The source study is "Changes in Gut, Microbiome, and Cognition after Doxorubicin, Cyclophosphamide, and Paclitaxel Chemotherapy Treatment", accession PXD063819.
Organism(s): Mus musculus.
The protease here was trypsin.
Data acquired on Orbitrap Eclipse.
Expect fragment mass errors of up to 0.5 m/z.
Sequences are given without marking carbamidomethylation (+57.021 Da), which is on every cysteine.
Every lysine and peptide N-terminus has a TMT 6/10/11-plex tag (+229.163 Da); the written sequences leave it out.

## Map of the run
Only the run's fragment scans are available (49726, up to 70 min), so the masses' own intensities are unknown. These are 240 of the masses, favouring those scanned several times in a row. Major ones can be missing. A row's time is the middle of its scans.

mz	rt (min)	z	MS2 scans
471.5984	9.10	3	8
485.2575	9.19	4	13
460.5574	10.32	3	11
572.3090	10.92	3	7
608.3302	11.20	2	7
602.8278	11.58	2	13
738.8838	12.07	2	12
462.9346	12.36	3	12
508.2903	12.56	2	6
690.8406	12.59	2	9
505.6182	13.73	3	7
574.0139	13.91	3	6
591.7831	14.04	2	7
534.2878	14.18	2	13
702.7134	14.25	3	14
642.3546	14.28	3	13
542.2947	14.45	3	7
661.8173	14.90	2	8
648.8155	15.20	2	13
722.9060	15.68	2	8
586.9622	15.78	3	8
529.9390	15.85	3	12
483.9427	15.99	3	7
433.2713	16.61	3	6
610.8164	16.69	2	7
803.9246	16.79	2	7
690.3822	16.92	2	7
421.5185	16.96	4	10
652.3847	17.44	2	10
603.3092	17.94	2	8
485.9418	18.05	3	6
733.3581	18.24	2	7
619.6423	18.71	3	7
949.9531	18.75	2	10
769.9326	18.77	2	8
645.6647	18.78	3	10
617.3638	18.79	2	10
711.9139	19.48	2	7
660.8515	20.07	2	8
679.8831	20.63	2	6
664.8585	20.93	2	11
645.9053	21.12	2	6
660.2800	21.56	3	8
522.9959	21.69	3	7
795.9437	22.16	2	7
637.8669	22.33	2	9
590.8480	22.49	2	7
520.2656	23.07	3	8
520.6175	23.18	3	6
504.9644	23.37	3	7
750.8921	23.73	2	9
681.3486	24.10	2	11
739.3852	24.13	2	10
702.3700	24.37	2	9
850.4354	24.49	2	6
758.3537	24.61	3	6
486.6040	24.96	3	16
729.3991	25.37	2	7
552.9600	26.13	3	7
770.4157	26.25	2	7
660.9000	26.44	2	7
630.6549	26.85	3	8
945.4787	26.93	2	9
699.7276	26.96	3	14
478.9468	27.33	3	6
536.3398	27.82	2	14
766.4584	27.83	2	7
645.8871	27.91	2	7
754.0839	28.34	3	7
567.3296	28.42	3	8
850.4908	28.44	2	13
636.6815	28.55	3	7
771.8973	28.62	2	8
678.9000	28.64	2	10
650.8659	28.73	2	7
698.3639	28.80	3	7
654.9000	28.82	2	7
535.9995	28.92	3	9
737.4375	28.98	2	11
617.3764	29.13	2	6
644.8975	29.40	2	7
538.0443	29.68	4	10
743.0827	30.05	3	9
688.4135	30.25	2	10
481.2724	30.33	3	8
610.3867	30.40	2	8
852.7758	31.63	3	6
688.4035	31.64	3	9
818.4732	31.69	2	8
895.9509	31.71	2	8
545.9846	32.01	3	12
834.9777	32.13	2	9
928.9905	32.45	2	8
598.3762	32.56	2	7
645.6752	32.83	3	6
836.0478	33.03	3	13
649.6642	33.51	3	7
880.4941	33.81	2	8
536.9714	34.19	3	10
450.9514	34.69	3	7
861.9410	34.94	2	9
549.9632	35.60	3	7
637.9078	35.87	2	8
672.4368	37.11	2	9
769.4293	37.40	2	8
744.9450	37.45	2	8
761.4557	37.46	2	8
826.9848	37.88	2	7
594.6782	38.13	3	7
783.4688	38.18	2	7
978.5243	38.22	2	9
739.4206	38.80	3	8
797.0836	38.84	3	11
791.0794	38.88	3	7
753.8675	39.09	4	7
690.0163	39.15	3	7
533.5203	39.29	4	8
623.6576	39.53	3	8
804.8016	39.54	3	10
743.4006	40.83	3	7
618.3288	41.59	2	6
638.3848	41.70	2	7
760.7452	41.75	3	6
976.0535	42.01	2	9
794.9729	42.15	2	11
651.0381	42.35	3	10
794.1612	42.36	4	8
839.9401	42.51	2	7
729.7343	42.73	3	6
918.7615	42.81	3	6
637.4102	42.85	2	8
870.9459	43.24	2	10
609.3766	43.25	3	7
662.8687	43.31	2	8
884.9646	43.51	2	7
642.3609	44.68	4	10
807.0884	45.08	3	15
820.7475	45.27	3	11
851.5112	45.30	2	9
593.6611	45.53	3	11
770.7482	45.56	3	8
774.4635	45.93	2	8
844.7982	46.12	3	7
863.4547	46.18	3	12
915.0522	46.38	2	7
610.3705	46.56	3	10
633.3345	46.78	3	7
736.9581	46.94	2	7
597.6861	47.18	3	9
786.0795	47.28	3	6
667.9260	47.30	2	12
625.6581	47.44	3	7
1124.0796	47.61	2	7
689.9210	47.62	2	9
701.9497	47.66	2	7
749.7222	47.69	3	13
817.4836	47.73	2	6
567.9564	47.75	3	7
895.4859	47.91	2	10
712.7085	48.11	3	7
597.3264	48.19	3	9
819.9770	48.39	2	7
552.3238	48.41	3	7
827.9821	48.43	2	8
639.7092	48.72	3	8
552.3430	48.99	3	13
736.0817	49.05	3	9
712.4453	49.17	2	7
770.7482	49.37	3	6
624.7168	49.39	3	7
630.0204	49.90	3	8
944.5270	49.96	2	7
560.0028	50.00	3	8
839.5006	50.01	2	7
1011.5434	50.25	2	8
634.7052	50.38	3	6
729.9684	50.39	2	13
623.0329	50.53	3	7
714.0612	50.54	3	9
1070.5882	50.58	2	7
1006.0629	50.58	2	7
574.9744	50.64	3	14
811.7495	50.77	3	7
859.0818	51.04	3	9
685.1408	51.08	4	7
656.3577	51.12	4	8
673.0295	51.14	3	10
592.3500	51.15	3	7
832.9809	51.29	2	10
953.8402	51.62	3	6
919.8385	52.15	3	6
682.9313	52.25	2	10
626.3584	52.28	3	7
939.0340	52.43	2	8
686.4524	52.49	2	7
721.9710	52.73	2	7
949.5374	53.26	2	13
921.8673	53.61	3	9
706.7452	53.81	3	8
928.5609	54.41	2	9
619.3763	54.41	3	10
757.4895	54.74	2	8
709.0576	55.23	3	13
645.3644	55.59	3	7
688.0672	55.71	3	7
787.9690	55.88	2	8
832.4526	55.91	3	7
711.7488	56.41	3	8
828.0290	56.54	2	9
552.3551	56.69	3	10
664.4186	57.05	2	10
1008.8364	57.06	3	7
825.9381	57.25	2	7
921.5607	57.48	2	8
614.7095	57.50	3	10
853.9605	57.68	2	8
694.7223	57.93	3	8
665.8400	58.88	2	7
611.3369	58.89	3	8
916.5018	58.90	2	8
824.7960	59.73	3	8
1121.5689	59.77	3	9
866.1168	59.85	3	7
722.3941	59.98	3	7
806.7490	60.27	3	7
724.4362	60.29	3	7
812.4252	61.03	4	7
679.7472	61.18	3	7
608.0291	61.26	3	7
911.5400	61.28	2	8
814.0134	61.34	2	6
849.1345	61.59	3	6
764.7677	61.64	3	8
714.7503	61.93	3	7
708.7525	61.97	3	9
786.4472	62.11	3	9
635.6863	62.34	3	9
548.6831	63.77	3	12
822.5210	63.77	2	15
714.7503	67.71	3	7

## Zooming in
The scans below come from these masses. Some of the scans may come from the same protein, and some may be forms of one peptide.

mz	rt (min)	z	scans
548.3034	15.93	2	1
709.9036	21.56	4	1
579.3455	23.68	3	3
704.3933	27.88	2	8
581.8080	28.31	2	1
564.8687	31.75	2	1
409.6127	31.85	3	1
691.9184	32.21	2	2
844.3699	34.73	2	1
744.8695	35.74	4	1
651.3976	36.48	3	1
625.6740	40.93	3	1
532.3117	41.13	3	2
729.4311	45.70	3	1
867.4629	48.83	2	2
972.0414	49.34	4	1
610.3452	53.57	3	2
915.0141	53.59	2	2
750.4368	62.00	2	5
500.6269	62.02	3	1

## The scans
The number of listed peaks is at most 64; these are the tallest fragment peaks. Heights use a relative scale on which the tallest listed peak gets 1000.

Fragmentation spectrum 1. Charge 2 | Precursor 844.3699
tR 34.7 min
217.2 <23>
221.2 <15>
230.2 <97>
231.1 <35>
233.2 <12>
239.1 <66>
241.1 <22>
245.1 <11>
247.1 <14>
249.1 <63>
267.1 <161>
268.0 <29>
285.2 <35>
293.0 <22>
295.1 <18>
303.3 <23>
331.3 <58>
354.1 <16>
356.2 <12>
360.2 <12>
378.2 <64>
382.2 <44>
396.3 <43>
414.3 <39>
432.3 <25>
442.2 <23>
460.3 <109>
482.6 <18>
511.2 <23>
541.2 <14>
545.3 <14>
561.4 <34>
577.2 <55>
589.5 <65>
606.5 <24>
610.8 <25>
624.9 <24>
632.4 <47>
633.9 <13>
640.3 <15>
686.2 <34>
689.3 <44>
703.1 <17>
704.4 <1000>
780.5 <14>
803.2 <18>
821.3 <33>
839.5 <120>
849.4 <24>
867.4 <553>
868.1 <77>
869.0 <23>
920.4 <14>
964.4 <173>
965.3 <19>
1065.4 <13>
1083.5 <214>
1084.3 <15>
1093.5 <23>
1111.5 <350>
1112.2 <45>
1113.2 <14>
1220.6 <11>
Plausible peptides:
1. TEEDYPFHEEY, probability 99%
From: Aldo-keto reductase family 1 member B7 (Akr1b7, P21300)
Peaks accounted for: 293.0 [y2-H2O] | 303.3 [a1] | 331.3 [b1] | 432.3 [a2] | 442.2 [b2-H2O] | 460.3 [b2] | 561.4 [a3] | 577.2 [y4] | 589.5 [b3] | 686.2 [b4-H2O] | 704.4 [b4] | 821.3 [y6] | 839.5 [a5] | 849.4 [b5-H2O] | 867.4 [b5] | 964.4 [b6] | 965.3 [b6 iso1] | 1083.5 [a7] | 1093.5 [b7-H2O] | 1111.5 [b7]

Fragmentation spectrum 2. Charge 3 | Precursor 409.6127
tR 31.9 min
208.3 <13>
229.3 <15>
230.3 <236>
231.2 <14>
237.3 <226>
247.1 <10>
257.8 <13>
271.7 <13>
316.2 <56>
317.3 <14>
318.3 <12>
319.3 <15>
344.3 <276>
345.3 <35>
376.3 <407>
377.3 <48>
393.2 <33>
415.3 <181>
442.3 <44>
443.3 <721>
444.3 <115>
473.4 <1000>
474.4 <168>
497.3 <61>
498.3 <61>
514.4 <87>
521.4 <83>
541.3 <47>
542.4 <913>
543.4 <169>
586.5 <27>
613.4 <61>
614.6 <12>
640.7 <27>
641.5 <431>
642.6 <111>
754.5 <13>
Plausible peptides:
1. NVVVIPK, probability 99%
From: Aldo-keto reductase family 1 member B7 (Akr1b7, P21300) (or a close relative)
Peaks accounted for: 237.3 [y2++] | 316.2 [a1] | 344.3 [b1] | 376.3 [y1] | 377.3 [y1 iso1] | 415.3 [a2] | 442.3 [y6++] | 443.3 [b2] | 444.3 [b2 iso1] | 473.4 [y2] | 474.4 [y2 iso1] | 514.4 [a3] | 542.4 [b3] | 543.4 [b3 iso1] | 586.5 [y3] | 641.5 [b4] | 642.6 [b4 iso1]

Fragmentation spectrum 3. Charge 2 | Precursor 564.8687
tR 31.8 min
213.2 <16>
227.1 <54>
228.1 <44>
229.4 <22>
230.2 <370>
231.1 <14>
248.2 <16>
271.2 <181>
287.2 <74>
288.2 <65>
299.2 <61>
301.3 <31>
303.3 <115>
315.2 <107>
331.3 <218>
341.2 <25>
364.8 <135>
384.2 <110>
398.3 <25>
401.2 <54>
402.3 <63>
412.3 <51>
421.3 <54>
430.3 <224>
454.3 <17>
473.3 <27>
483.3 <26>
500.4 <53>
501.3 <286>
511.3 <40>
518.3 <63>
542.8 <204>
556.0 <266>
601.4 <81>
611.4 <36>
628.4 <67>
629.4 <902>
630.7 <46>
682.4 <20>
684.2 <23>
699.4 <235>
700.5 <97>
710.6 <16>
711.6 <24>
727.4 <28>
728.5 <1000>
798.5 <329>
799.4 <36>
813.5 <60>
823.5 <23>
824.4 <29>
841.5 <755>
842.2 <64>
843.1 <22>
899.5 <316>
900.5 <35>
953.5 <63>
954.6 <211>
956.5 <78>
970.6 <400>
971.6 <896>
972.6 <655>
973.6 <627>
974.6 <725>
Plausible peptides:
1. TVAQVLIR, probability 99%
From: Aldo-keto reductase family 1 member B7 (Akr1b7, P21300)
Peaks accounted for: 271.2 [y2-NH3] | 288.2 [y2] | 303.3 [a1] | 331.3 [b1] | 384.2 [y3-NH3] | 401.2 [y3] | 402.3 [a2] | 412.3 [b2-H2O] | 430.3 [b2] | 473.3 [a3] | 500.4 [y4] | 501.3 [b3] | 556.0 [p-H2O++] | 601.4 [a4] | 628.4 [y5] | 629.4 [b4] | 682.4 [y6-NH3] | 699.4 [y6] | 700.5 [y6 iso1] | 728.5 [b5] | 798.5 [y7] | 799.4 [y7 iso1] | 813.5 [a6] | 823.5 [b6-H2O] | 824.4 [b6-NH3] | 841.5 [b6] | 954.6 [b7]

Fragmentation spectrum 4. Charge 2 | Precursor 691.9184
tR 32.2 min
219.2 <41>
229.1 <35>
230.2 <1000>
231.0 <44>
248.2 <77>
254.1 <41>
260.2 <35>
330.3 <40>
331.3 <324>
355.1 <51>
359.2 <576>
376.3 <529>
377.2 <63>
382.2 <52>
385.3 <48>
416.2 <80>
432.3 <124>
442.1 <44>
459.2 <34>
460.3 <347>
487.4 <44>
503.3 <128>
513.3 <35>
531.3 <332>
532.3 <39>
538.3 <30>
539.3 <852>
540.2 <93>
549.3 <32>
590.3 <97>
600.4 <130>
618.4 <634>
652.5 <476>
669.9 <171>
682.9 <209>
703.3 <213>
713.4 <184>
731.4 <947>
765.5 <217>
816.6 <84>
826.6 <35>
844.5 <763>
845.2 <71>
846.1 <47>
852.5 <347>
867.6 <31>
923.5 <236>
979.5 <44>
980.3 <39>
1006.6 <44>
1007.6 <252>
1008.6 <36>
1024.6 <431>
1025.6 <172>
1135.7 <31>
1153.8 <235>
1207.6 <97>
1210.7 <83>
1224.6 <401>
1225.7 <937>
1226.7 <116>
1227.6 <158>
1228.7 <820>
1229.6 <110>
Plausible peptides:
1. ETASLIYK, probability 99%
From: Gamma-glutamyl hydrolase (Ggh, Q9Z0L8)
Peaks accounted for: 331.3 [a1] | 359.2 [b1] | 376.3 [y1] | 377.2 [y1 iso1] | 432.3 [a2] | 442.1 [b2-H2O] | 460.3 [b2] | 503.3 [a3] | 513.3 [b3-H2O] | 531.3 [b3] | 532.3 [b3 iso1] | 539.3 [y2] | 540.2 [y2 iso1] | 590.3 [a4] | 600.4 [b4-H2O] | 618.4 [b4] | 652.5 [y3] | 682.9 [p-H2O++] | 713.4 [b5-H2O] | 731.4 [b5] | 765.5 [y4] | 826.6 [b6-H2O] | 844.5 [b6] | 852.5 [y5] | 923.5 [y6] | 979.5 [a7] | 1006.6 [y7-H2O] | 1007.6 [b7] | 1008.6 [b7 iso1] | 1024.6 [y7] | 1025.6 [y7 iso1]

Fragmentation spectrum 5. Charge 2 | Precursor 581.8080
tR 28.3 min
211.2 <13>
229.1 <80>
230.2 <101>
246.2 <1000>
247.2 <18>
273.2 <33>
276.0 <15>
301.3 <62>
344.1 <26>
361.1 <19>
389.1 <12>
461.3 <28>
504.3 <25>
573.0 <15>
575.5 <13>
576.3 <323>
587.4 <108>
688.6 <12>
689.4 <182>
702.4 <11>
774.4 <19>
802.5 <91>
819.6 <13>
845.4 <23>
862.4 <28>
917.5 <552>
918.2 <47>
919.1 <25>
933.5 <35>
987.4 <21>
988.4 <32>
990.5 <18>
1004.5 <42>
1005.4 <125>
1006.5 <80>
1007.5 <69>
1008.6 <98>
Plausible peptides:
1. ACDLLDAR, probability 99%
From: Aldo-keto reductase family 1 member B7 (Akr1b7, P21300)
Peaks accounted for: 229.1 [y2-NH3] | 246.2 [y2] | 273.2 [a1] | 301.3 [b1] | 344.1 [y3-NH3] | 461.3 [b2] | 576.3 [b3] | 587.4 [y5] | 689.4 [b4] | 802.5 [b5] | 845.4 [y7-NH3] | 862.4 [y7] | 917.5 [b6] | 988.4 [b7]

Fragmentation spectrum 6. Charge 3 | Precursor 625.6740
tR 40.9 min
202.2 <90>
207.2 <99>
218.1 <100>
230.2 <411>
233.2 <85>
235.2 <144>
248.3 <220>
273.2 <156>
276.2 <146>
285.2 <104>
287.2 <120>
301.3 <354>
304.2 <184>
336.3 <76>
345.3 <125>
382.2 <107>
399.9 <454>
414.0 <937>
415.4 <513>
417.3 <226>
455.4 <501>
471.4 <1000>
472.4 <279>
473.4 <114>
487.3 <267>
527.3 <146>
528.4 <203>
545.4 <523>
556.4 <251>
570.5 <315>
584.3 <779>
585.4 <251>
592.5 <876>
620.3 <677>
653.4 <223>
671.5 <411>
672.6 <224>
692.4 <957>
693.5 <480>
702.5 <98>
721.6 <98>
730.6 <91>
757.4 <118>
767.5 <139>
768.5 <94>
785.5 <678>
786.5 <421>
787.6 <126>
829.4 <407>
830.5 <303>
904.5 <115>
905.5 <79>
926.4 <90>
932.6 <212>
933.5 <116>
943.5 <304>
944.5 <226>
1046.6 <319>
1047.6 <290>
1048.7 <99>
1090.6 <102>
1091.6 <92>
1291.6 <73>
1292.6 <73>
Plausible peptides:
1. ALGISNFNHFQIER, probability 99%
From: Aldo-keto reductase family 1 member B7 (Akr1b7, P21300)
Peaks accounted for: 273.2 [a1 or y4++] | 287.2 [y2-NH3] | 301.3 [b1] | 304.2 [y2] | 336.3 [b5++] | 415.4 [y6++] | 417.3 [y3] | 471.4 [b3] | 527.3 [y4-H2O] | 528.4 [y4-NH3] | 545.4 [y4] | 556.4 [a4] | 592.5 [b9++] | 653.4 [b5-H2O] | 671.5 [b5] | 672.6 [b5 iso1] | 692.4 [y5] | 693.5 [y5 iso1] | 767.5 [b6-H2O] | 785.5 [b6] | 829.4 [y6] | 926.4 [y7-NH3] | 932.6 [b7] | 933.5 [b7 iso1] | 943.5 [y7] | 944.5 [y7 iso1] | 1046.6 [b8] | 1090.6 [y8] | 1291.6 [y10] | 1292.6 [y10 iso1]

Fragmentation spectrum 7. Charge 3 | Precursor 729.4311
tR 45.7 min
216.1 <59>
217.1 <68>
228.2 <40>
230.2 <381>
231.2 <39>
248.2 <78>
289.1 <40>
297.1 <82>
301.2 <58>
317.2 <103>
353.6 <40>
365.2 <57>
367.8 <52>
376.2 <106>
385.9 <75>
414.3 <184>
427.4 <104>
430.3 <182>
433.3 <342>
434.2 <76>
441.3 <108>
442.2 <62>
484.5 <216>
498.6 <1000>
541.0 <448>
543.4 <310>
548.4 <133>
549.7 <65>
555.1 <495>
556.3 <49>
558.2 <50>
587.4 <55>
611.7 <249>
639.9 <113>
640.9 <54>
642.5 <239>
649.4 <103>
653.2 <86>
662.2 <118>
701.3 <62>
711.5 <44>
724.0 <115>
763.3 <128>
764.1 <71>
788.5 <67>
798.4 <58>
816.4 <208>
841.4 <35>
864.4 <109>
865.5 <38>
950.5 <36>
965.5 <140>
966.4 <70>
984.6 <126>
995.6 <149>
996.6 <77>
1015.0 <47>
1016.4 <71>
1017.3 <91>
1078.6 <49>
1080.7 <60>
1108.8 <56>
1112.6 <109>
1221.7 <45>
Plausible peptides:
1. KFFNILTTNTDGK, probability 99%
From: Gamma-glutamyl hydrolase (Ggh, Q9Z0L8)
Peaks accounted for: 217.1 [y2++] | 367.8 [b2++] | 376.2 [y1] | 433.3 [y2] | 434.2 [y2 iso1] | 441.3 [b3++] | 498.6 [b4++] | 548.4 [y3] | 555.1 [b5++] | 587.4 [b1] | 611.7 [b6++] | 649.4 [y4] | 653.2 [y10++ or b7-H2O++] | 662.2 [b7++] | 763.3 [y5] | 864.4 [y6] | 865.5 [y6 iso1] | 965.5 [y7] | 966.4 [y7 iso1] | 995.6 [b4] | 996.6 [b4 iso1] | 1078.6 [y8] | 1080.7 [a5] | 1108.8 [b5] | 1221.7 [b6]

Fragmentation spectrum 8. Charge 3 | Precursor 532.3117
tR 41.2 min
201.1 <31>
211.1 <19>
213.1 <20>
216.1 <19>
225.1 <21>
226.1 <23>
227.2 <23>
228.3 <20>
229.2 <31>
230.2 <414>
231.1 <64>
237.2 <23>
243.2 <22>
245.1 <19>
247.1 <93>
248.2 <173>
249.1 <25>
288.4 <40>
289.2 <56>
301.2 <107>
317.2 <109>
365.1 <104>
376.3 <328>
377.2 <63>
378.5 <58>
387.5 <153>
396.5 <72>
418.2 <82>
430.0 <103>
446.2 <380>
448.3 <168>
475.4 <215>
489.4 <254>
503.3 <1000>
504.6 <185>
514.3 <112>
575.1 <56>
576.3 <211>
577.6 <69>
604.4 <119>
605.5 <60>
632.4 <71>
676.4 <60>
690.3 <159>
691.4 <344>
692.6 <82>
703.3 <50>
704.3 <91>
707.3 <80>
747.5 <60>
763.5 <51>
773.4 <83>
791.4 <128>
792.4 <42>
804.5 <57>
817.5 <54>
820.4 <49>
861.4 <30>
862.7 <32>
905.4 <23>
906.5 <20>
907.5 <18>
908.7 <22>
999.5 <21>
Plausible peptides:
1. AFQNTLSDLK, probability 99%
From: Aldo-keto reductase family 1 member B7 (Akr1b7, P21300)
Peaks accounted for: 301.2 [b1] | 376.3 [y1] | 377.2 [y1 iso1] | 448.3 [b2] | 489.4 [y2] | 576.3 [b3] | 604.4 [y3] | 605.5 [y3 iso1] | 690.3 [b4] | 691.4 [y4] | 692.6 [y4 iso1] | 773.4 [b5-H2O] | 791.4 [b5] | 792.4 [b5 iso1] | 804.5 [y5]

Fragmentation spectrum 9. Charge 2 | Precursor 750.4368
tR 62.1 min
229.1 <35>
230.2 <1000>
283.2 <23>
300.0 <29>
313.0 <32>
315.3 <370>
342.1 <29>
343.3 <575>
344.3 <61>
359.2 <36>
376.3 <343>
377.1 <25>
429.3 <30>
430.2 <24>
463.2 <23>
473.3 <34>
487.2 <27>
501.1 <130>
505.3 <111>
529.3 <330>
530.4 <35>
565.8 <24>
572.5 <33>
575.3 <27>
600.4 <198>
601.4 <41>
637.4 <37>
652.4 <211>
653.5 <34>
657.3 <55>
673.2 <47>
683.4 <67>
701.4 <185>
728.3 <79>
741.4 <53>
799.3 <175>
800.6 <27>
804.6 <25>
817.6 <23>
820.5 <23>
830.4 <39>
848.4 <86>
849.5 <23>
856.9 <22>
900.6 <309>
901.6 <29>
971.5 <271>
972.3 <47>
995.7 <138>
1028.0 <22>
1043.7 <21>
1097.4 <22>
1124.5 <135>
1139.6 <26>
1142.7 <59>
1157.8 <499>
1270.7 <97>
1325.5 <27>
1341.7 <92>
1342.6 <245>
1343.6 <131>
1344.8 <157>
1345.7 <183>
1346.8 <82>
Plausible peptides:
1. LWATFFEK, probability 99%
From: Aldo-keto reductase family 1 member B7 (Akr1b7, P21300)
Peaks accounted for: 315.3 [a1] | 343.3 [b1] | 359.2 [y1-NH3] | 376.3 [y1] | 377.1 [y1 iso1] | 487.2 [y2-H2O] | 505.3 [y2] | 529.3 [b2] | 530.4 [b2 iso1] | 572.5 [a3] | 600.4 [b3] | 601.4 [b3 iso1] | 652.4 [y3] | 653.5 [y3 iso1] | 683.4 [b4-H2O] | 701.4 [b4] | 799.3 [y4] | 820.5 [a5] | 830.4 [b5-H2O] | 848.4 [b5] | 849.5 [b5 iso1] | 900.6 [y5] | 901.6 [y5 iso1] | 971.5 [y6] | 995.7 [b6] | 1124.5 [b7] | 1139.6 [y7-H2O] | 1157.8 [y7]

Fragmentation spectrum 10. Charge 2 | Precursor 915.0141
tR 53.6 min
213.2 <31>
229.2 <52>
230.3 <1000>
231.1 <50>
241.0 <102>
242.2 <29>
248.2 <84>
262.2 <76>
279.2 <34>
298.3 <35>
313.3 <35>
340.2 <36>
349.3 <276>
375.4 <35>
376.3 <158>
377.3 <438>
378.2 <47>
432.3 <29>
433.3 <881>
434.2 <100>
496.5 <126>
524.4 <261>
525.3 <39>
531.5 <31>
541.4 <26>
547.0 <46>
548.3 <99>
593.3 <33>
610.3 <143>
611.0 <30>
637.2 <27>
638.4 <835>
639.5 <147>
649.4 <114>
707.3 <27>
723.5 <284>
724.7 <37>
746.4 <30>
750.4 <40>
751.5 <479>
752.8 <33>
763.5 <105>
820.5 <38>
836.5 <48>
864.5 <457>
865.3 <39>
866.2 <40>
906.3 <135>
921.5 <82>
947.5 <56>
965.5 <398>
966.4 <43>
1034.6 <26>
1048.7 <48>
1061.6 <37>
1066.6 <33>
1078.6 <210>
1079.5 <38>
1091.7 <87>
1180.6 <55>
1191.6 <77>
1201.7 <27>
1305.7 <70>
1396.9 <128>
Compared with scan 7, this peptide measures about 357.26 Da lighter. The peaks in common include scan 7's y1, y2, y3, y4, y5, y7 and y8. Moved by the same mass: that scan's b4 to 638.4 (b3 here), b5 to 751.5 (b4 here).
Plausible peptides:
1. FFNILTTNTDGK, probability 99%
From: Gamma-glutamyl hydrolase (Ggh, Q9Z0L8)
Peaks accounted for: 349.3 [a1] | 376.3 [y1] | 377.3 [b1] | 378.2 [b1 iso1] | 433.3 [y2] | 434.2 [y2 iso1] | 496.5 [a2] | 524.4 [b2] | 525.3 [b2 iso1] | 548.3 [y3] | 610.3 [a3] | 638.4 [b3] | 639.5 [b3 iso1] | 649.4 [y4] | 723.5 [a4] | 746.4 [y5-NH3] | 751.5 [b4] | 763.5 [y5] | 836.5 [a5] | 864.5 [y6 or b5] | 906.3 [p-H2O++] | 965.5 [y7] | 966.4 [y7 iso1] | 1048.7 [b7-H2O] | 1061.6 [y8-NH3] | 1066.6 [b7] | 1078.6 [y8] | 1079.5 [y8 iso1] | 1180.6 [b8] | 1191.6 [y9] | 1305.7 [y10] | 1396.9 [b10]

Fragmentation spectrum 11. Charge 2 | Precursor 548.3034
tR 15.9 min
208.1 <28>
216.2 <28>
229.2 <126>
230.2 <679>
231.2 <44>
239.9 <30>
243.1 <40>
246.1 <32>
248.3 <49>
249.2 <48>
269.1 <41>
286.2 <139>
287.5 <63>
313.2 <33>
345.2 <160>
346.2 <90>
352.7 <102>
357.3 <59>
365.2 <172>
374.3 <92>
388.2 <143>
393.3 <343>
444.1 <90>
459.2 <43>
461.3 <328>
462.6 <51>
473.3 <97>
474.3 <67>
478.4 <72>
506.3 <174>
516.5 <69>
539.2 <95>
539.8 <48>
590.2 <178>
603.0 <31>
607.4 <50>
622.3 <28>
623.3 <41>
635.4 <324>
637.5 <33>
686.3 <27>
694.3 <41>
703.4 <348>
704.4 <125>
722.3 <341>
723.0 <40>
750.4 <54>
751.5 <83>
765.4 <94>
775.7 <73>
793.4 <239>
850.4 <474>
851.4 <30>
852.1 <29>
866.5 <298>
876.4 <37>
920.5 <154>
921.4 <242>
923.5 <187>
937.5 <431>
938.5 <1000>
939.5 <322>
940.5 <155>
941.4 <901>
Plausible peptides:
1. YIESAGAR, probability 99%
From: Gamma-glutamyl hydrolase (Ggh, Q9Z0L8)
Peaks accounted for: 229.2 [y2-NH3] | 246.1 [y2] | 286.2 [y3-NH3] | 352.7 [y7++] | 357.3 [y4-NH3] | 365.2 [a1] | 374.3 [y4] | 393.3 [b1] | 461.3 [y5] | 478.4 [a2] | 506.3 [b2] | 539.2 [p-H2O++] | 590.2 [y6] | 607.4 [a3] | 635.4 [b3] | 686.3 [y7-NH3] | 703.4 [y7] | 722.3 [b4] | 765.4 [a5] | 793.4 [b5] | 850.4 [b6] | 851.4 [b6 iso1] | 921.4 [b7]

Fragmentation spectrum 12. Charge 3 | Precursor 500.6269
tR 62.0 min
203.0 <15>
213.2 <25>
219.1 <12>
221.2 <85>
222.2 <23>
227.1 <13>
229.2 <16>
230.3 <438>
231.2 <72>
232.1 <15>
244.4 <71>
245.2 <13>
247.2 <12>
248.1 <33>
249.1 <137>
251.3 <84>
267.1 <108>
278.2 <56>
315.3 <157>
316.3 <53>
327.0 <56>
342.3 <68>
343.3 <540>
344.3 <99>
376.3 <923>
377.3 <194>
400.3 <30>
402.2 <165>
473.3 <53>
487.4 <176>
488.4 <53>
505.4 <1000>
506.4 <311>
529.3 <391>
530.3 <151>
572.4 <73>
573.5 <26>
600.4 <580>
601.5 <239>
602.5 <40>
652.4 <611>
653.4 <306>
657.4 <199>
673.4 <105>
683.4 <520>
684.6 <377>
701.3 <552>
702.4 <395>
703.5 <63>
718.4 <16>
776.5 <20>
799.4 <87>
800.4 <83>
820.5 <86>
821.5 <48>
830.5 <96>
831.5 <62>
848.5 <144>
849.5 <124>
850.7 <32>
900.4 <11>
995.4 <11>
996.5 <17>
The same neutral mass as scan 9, in a different charge state and at about the same time. Recurring here: scan 9's b3, b4, b5, y1, y2, y3, y4 and y5.
Plausible peptides:
1. LWATFFEK, probability 99%
From: Aldo-keto reductase family 1 member B7 (Akr1b7, P21300)
Peaks accounted for: 315.3 [a1] | 342.3 [b4-H2O++] | 343.3 [b1] | 376.3 [y1] | 377.3 [y1 iso1] | 400.3 [y4++] | 505.4 [y2] | 506.4 [y2 iso1] | 529.3 [b2] | 530.3 [b2 iso1] | 572.4 [a3] | 600.4 [b3] | 601.5 [b3 iso1] | 652.4 [y3] | 653.4 [y3 iso1] | 683.4 [b4-H2O] | 701.3 [b4] | 799.4 [y4] | 830.5 [b5-H2O] | 831.5 [b5-H2O iso1] | 848.5 [b5] | 900.4 [y5]

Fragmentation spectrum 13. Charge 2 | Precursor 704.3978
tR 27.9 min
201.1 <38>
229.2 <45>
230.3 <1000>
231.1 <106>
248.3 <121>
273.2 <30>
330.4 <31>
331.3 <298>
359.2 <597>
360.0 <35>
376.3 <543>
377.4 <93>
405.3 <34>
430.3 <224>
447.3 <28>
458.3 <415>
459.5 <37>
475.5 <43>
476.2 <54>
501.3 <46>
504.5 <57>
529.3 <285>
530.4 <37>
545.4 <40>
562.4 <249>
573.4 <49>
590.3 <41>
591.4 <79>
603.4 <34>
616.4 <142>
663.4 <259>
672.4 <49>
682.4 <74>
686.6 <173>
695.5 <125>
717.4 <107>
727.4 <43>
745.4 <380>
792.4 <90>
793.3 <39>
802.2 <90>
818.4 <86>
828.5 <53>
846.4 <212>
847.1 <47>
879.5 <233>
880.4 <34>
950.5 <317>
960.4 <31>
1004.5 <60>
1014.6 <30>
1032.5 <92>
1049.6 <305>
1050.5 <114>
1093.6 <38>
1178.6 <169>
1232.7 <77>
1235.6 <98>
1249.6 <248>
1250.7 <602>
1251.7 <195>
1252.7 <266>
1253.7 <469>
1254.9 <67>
Plausible peptides:
1. EVASETWK, probability 99%
From: Neural cell adhesion molecule 2 (Ncam2, O35136)
Peaks accounted for: 331.3 [a1] | 359.2 [b1] | 360.0 [b1 iso1] | 376.3 [y1] | 377.4 [y1 iso1] | 430.3 [a2] | 458.3 [b2] | 501.3 [a3] | 529.3 [b3] | 530.4 [b3 iso1] | 545.4 [y2-NH3] | 562.4 [y2] | 616.4 [b4] | 663.4 [y3] | 695.5 [p-H2O++] | 717.4 [a5] | 727.4 [b5-H2O] | 745.4 [b5] | 792.4 [y4] | 793.3 [y4 iso1] | 828.5 [b6-H2O] | 846.4 [b6] | 879.5 [y5] | 880.4 [y5 iso1] | 950.5 [y6] | 1004.5 [a7] | 1014.6 [b7-H2O] | 1032.5 [b7] | 1049.6 [y7] | 1050.5 [y7 iso1]

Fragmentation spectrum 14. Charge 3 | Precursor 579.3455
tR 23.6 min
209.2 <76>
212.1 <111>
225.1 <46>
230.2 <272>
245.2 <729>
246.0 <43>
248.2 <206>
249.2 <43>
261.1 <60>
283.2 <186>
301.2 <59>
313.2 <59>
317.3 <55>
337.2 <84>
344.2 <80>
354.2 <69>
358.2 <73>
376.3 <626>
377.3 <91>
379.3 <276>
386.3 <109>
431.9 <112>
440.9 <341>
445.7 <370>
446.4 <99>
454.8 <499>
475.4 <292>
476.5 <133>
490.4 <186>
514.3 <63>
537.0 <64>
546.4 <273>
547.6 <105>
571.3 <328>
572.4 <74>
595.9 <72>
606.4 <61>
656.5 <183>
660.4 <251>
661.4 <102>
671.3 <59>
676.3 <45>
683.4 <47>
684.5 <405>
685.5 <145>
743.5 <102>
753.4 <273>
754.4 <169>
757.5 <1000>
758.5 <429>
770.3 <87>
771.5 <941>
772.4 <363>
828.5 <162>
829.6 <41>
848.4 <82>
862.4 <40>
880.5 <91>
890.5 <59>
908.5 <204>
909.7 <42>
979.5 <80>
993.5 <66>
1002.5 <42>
Plausible peptides:
1. NLGGISHAPNAVK, probability 99%
From: Gamma-glutamyl hydrolase (Ggh, Q9Z0L8)
Peaks accounted for: 344.2 [b1] | 358.2 [y1-H2O] | 376.3 [y1] | 377.3 [y1 iso1] | 379.3 [y5++] | 386.3 [b6++] | 445.7 [b7-H2O++] | 454.8 [b7++] | 475.4 [y2] | 490.4 [b8++] | 514.3 [b3] | 546.4 [y3] | 547.6 [y3 iso1] | 571.3 [b4] | 572.4 [b4 iso1] | 595.9 [b10++] | 660.4 [y4] | 661.4 [y4 iso1] | 684.5 [b5] | 685.5 [b5 iso1] | 753.4 [b6-H2O] | 754.4 [b6-H2O iso1] | 757.5 [y5] | 758.5 [y5 iso1] | 771.5 [b6] | 772.4 [b6 iso1] | 828.5 [y6] | 829.6 [y6 iso1] | 890.5 [b7-H2O] | 908.5 [b7] | 909.7 [b7 iso1] | 979.5 [b8]

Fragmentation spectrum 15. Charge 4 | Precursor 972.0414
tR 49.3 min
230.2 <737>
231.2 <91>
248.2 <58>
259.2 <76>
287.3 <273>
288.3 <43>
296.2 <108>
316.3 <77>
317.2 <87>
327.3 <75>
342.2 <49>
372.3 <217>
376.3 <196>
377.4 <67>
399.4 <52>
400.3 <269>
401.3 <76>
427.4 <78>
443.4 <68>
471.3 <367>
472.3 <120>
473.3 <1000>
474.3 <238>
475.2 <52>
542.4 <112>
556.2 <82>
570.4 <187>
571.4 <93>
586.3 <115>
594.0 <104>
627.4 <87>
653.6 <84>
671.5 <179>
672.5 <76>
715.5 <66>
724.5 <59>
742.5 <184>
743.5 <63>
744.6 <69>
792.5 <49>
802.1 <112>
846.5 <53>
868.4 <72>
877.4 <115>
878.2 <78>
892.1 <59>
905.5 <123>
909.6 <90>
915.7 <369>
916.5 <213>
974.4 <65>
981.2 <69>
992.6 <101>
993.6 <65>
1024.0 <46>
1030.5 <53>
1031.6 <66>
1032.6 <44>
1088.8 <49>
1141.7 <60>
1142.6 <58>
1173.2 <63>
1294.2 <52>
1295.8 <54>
Plausible peptides:
1. GIAVTAYSPLGSPDRPYAKPEDPVVMEIPK, probability 99%
From: Aldo-keto reductase family 1 member B7 (Akr1b7, P21300)
Peaks accounted for: 259.2 [a1] | 287.3 [b1] | 372.3 [a2] | 376.3 [y1] | 377.4 [y1 iso1] | 400.3 [b2] | 401.3 [b2 iso1] | 443.4 [a3] | 471.3 [b3] | 472.3 [b3 iso1] | 473.3 [y2] | 474.3 [y2 iso1] | 542.4 [a4] | 570.4 [b4] | 571.4 [b4 iso1] | 586.3 [y3] | 671.5 [b5] | 672.5 [b5 iso1] | 715.5 [y4] | 742.5 [b6] | 743.5 [b6 iso1] | 802.1 [b19+++] | 846.5 [y5] | 877.4 [b21+++] | 905.5 [b7] | 915.7 [b22+++] | 992.6 [b8] | 993.6 [b8 iso1] | 1141.7 [y8]

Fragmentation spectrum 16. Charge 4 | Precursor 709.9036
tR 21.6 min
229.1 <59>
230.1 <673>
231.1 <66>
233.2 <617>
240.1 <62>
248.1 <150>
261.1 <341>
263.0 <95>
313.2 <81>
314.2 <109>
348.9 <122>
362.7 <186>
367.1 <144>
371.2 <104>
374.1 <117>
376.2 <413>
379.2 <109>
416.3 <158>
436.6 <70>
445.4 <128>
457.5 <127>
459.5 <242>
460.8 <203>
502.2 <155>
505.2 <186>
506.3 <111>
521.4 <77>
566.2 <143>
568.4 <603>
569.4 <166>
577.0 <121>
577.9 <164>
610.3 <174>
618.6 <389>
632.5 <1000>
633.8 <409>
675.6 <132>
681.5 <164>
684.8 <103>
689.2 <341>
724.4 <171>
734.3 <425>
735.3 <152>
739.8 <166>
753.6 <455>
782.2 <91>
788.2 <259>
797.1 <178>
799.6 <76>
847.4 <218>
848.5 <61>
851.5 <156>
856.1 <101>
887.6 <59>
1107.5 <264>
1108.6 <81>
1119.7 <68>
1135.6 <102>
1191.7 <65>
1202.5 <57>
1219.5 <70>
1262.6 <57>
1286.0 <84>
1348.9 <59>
Plausible peptides:
1. HKPVTNQIESHPYLTQEK, probability 99%
From: Aldo-keto reductase family 1 member B7 (Akr1b7, P21300)
Peaks accounted for: 362.7 [b2++] | 367.1 [b1] | 376.2 [y1] | 460.8 [b4++] | 505.2 [y2] | 568.4 [b6++] | 632.5 [b7++] | 689.2 [b8++] | 724.4 [b2] | 734.3 [y4] | 735.3 [y4 iso1] | 753.6 [b9++] | 797.1 [b10++] | 847.4 [y5] | 848.5 [y5 iso1] | 851.5 [y12++] | 1107.5 [y7] | 1108.6 [y7 iso1] | 1135.6 [b6]

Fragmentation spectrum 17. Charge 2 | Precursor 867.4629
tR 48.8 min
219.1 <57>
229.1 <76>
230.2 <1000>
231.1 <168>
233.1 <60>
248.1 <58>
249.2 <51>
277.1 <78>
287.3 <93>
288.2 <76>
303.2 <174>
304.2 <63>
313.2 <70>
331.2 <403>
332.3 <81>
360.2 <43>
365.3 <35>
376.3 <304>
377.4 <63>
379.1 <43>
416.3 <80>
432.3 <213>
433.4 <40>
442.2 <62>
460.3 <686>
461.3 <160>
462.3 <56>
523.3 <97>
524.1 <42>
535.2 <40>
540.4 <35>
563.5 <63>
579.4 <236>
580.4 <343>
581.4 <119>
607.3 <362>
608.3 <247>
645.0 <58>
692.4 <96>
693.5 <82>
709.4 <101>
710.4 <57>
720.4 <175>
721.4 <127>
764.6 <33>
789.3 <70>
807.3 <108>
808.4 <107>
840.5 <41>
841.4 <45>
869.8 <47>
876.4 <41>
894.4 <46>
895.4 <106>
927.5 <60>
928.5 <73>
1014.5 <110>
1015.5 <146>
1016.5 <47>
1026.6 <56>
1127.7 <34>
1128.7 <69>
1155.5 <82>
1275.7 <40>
Plausible peptides:
1. TEFISSMEGFK, probability 99%
From: Gamma-glutamyl hydrolase (Ggh, Q9Z0L8)
Peaks accounted for: 303.2 [a1] | 331.2 [b1] | 376.3 [y1] | 377.4 [y1 iso1] | 432.3 [a2] | 442.2 [b2-H2O] | 460.3 [b2] | 461.3 [b2 iso1] | 523.3 [y2] | 579.4 [a3] | 580.4 [y3] | 581.4 [y3 iso1] | 607.3 [b3] | 692.4 [a4] | 709.4 [y4] | 710.4 [y4 iso1] | 720.4 [b4] | 807.3 [b5] | 840.5 [y5] | 876.4 [b6-H2O] | 894.4 [b6] | 927.5 [y6] | 1014.5 [y7] | 1127.7 [y8]

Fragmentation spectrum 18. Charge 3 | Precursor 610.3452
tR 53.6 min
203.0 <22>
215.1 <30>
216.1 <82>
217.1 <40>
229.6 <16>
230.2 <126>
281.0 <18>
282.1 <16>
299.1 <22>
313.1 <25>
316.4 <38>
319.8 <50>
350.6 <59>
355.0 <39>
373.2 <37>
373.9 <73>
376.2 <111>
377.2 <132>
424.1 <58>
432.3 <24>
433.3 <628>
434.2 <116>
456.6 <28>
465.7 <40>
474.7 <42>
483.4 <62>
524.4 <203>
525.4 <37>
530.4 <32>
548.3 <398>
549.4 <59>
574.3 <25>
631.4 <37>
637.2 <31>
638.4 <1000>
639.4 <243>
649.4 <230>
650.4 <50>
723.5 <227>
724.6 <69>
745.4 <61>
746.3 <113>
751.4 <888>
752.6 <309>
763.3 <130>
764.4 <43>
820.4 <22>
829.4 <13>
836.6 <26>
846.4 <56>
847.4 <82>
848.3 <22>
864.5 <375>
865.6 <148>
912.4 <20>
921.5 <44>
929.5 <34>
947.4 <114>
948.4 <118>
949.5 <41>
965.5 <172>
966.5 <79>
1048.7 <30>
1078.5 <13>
Same neutral mass as scan 10, in a different charge state and at about the same time. Shared peaks include scan 10's b3, b4, y1, y2, y3, y4, y5 and y8.
Plausible peptides:
1. FFNILTTNTDGK, probability 99%
From: Gamma-glutamyl hydrolase (Ggh, Q9Z0L8)
Peaks accounted for: 376.2 [y1] | 377.2 [b1] | 433.3 [y2] | 434.2 [y2 iso1] | 524.4 [b2] | 525.4 [b2 iso1] | 530.4 [y3-H2O] | 548.3 [y3] | 549.4 [y3 iso1] | 631.4 [y4-H2O] | 638.4 [b3] | 639.4 [b3 iso1] | 649.4 [y4] | 650.4 [y4 iso1] | 723.5 [a4] | 745.4 [y5-H2O] | 746.3 [y5-NH3] | 751.4 [b4] | 752.6 [b4 iso1] | 763.3 [y5] | 764.4 [y5 iso1] | 836.6 [a5] | 847.4 [y6-NH3] | 848.3 [y6-NH3 iso1] | 864.5 [y6 or b5] | 947.4 [y7-H2O] | 948.4 [y7-NH3] | 949.5 [y7-NH3 iso1] | 965.5 [y7 or b6] | 1078.5 [y8]

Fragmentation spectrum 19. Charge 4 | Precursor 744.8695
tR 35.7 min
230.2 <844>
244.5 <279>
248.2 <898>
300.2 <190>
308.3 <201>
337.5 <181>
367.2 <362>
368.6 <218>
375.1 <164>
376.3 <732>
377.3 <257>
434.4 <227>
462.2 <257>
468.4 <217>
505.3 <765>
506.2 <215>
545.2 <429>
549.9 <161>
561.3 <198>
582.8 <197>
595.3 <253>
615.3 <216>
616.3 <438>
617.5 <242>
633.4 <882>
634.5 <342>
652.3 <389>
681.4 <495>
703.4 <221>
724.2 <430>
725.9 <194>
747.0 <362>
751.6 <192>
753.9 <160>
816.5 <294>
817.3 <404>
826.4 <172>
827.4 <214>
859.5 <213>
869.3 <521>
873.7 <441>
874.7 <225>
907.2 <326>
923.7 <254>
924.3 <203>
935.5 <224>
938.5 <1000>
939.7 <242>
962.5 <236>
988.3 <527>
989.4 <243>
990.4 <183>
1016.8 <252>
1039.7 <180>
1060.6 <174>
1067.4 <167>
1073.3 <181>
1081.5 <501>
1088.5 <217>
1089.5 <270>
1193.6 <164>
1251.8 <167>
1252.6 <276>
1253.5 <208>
Plausible peptides:
1. HIDCAYVYHNENEVGEAIQEK, probability 99%
From: Aldo-keto reductase family 1 member B7 (Akr1b7, P21300)
Peaks accounted for: 367.2 [b1] | 376.3 [y1] | 377.3 [y1 iso1] | 505.3 [y2] | 506.2 [y2 iso1] | 582.8 [b12+++] | 595.3 [b3] | 616.3 [y9++ or y3-NH3] | 633.4 [y3] | 634.5 [y3 iso1] | 816.5 [b11++] | 817.3 [y5] | 826.4 [b5] | 873.7 [b12++] | 1088.5 [b7]

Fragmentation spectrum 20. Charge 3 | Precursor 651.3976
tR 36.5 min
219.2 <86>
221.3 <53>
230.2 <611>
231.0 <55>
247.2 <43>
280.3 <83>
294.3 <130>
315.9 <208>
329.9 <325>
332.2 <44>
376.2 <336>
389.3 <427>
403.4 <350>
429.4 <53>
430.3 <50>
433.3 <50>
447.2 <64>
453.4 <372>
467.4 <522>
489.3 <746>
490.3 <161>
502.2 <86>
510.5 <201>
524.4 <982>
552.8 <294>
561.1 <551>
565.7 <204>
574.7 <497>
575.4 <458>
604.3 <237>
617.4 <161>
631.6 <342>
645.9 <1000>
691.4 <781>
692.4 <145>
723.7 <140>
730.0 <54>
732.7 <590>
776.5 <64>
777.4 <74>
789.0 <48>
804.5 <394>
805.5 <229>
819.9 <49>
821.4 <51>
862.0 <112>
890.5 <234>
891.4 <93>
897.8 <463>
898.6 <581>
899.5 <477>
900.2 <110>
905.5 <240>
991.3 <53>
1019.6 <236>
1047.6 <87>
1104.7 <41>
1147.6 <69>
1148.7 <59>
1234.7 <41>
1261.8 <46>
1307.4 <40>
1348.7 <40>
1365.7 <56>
Relative to scan 8, the neutral mass is about 357.26 Da heavier. Shared peaks include scan 8's y1, y2, y3, y4 and y5. Moved by the same mass: scan 8's b4 to 1047.6 (b5 here), b5 to 1148.7 (b6 here).
Plausible peptides:
1. KAFQNTLSDLK, probability 99%
From: Aldo-keto reductase family 1 member B7 (Akr1b7, P21300)
Peaks accounted for: 294.3 [b1++] | 329.9 [b2++] | 376.2 [y1] | 453.4 [y6++] | 467.4 [b4++] | 489.3 [y2] | 490.3 [y2 iso1] | 510.5 [y7++] | 524.4 [b5++] | 574.7 [b6++ or y8++] | 604.3 [y3] | 631.6 [b7++] | 691.4 [y4] | 692.4 [y4 iso1] | 732.7 [b9++] | 777.4 [a3] | 789.0 [b10++] | 804.5 [y5] | 905.5 [y6] | 1019.6 [y7] | 1047.6 [b5] | 1147.6 [y8] | 1148.7 [b6] | 1261.8 [b7] | 1365.7 [y10]

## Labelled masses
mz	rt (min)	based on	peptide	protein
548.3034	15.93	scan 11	YIESAGAR	Ggh
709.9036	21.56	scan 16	HKPVTNQIESHPYLTQEK	Akr1b7
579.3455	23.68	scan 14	NLGGISHAPNAVK	Ggh
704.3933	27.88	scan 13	EVASETWK	Ncam2
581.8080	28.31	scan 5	ACDLLDAR	Akr1b7
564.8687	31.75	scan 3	TVAQVLIR	Akr1b7
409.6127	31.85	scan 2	NVVVIPK	Akr1b7 (or a close relative)
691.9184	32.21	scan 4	ETASLIYK	Ggh
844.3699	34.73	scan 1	TEEDYPFHEEY	Akr1b7
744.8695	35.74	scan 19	HIDCAYVYHNENEVGEAIQEK	Akr1b7
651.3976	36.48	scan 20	KAFQNTLSDLK	Akr1b7
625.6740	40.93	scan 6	ALGISNFNHFQIER	Akr1b7
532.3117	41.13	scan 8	AFQNTLSDLK	Akr1b7
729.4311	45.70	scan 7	KFFNILTTNTDGK	Ggh
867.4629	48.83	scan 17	TEFISSMEGFK	Ggh
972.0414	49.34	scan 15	GIAVTAYSPLGSPDRPYAKPEDPVVMEIPK	Akr1b7
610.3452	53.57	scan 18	FFNILTTNTDGK	Ggh
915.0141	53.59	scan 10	FFNILTTNTDGK	Ggh
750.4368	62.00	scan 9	LWATFFEK	Akr1b7
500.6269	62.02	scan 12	LWATFFEK	Akr1b7

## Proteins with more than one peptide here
- Scans 1, 2, 3, 5, 6, 8, 9, 12, 15, 16, 19 and 20: 11 peptides of Aldo-keto reductase family 1 member B7 (Akr1b7, P21300). These scans cover residues 42-62, 79-86, 91-101, 156-169, 178-195, 204-233, 244-251, 257-263 and 298-316 of its 316 residues. 1 of the peptides could also come from a close relative.
- Scans 4, 7, 10, 11, 14, 17 and 18: 6 peptides of Gamma-glutamyl hydrolase (Ggh, Q9Z0L8). These scans cover residues 62-69, 211-234, 253-265 and 291-298 of its 317 residues.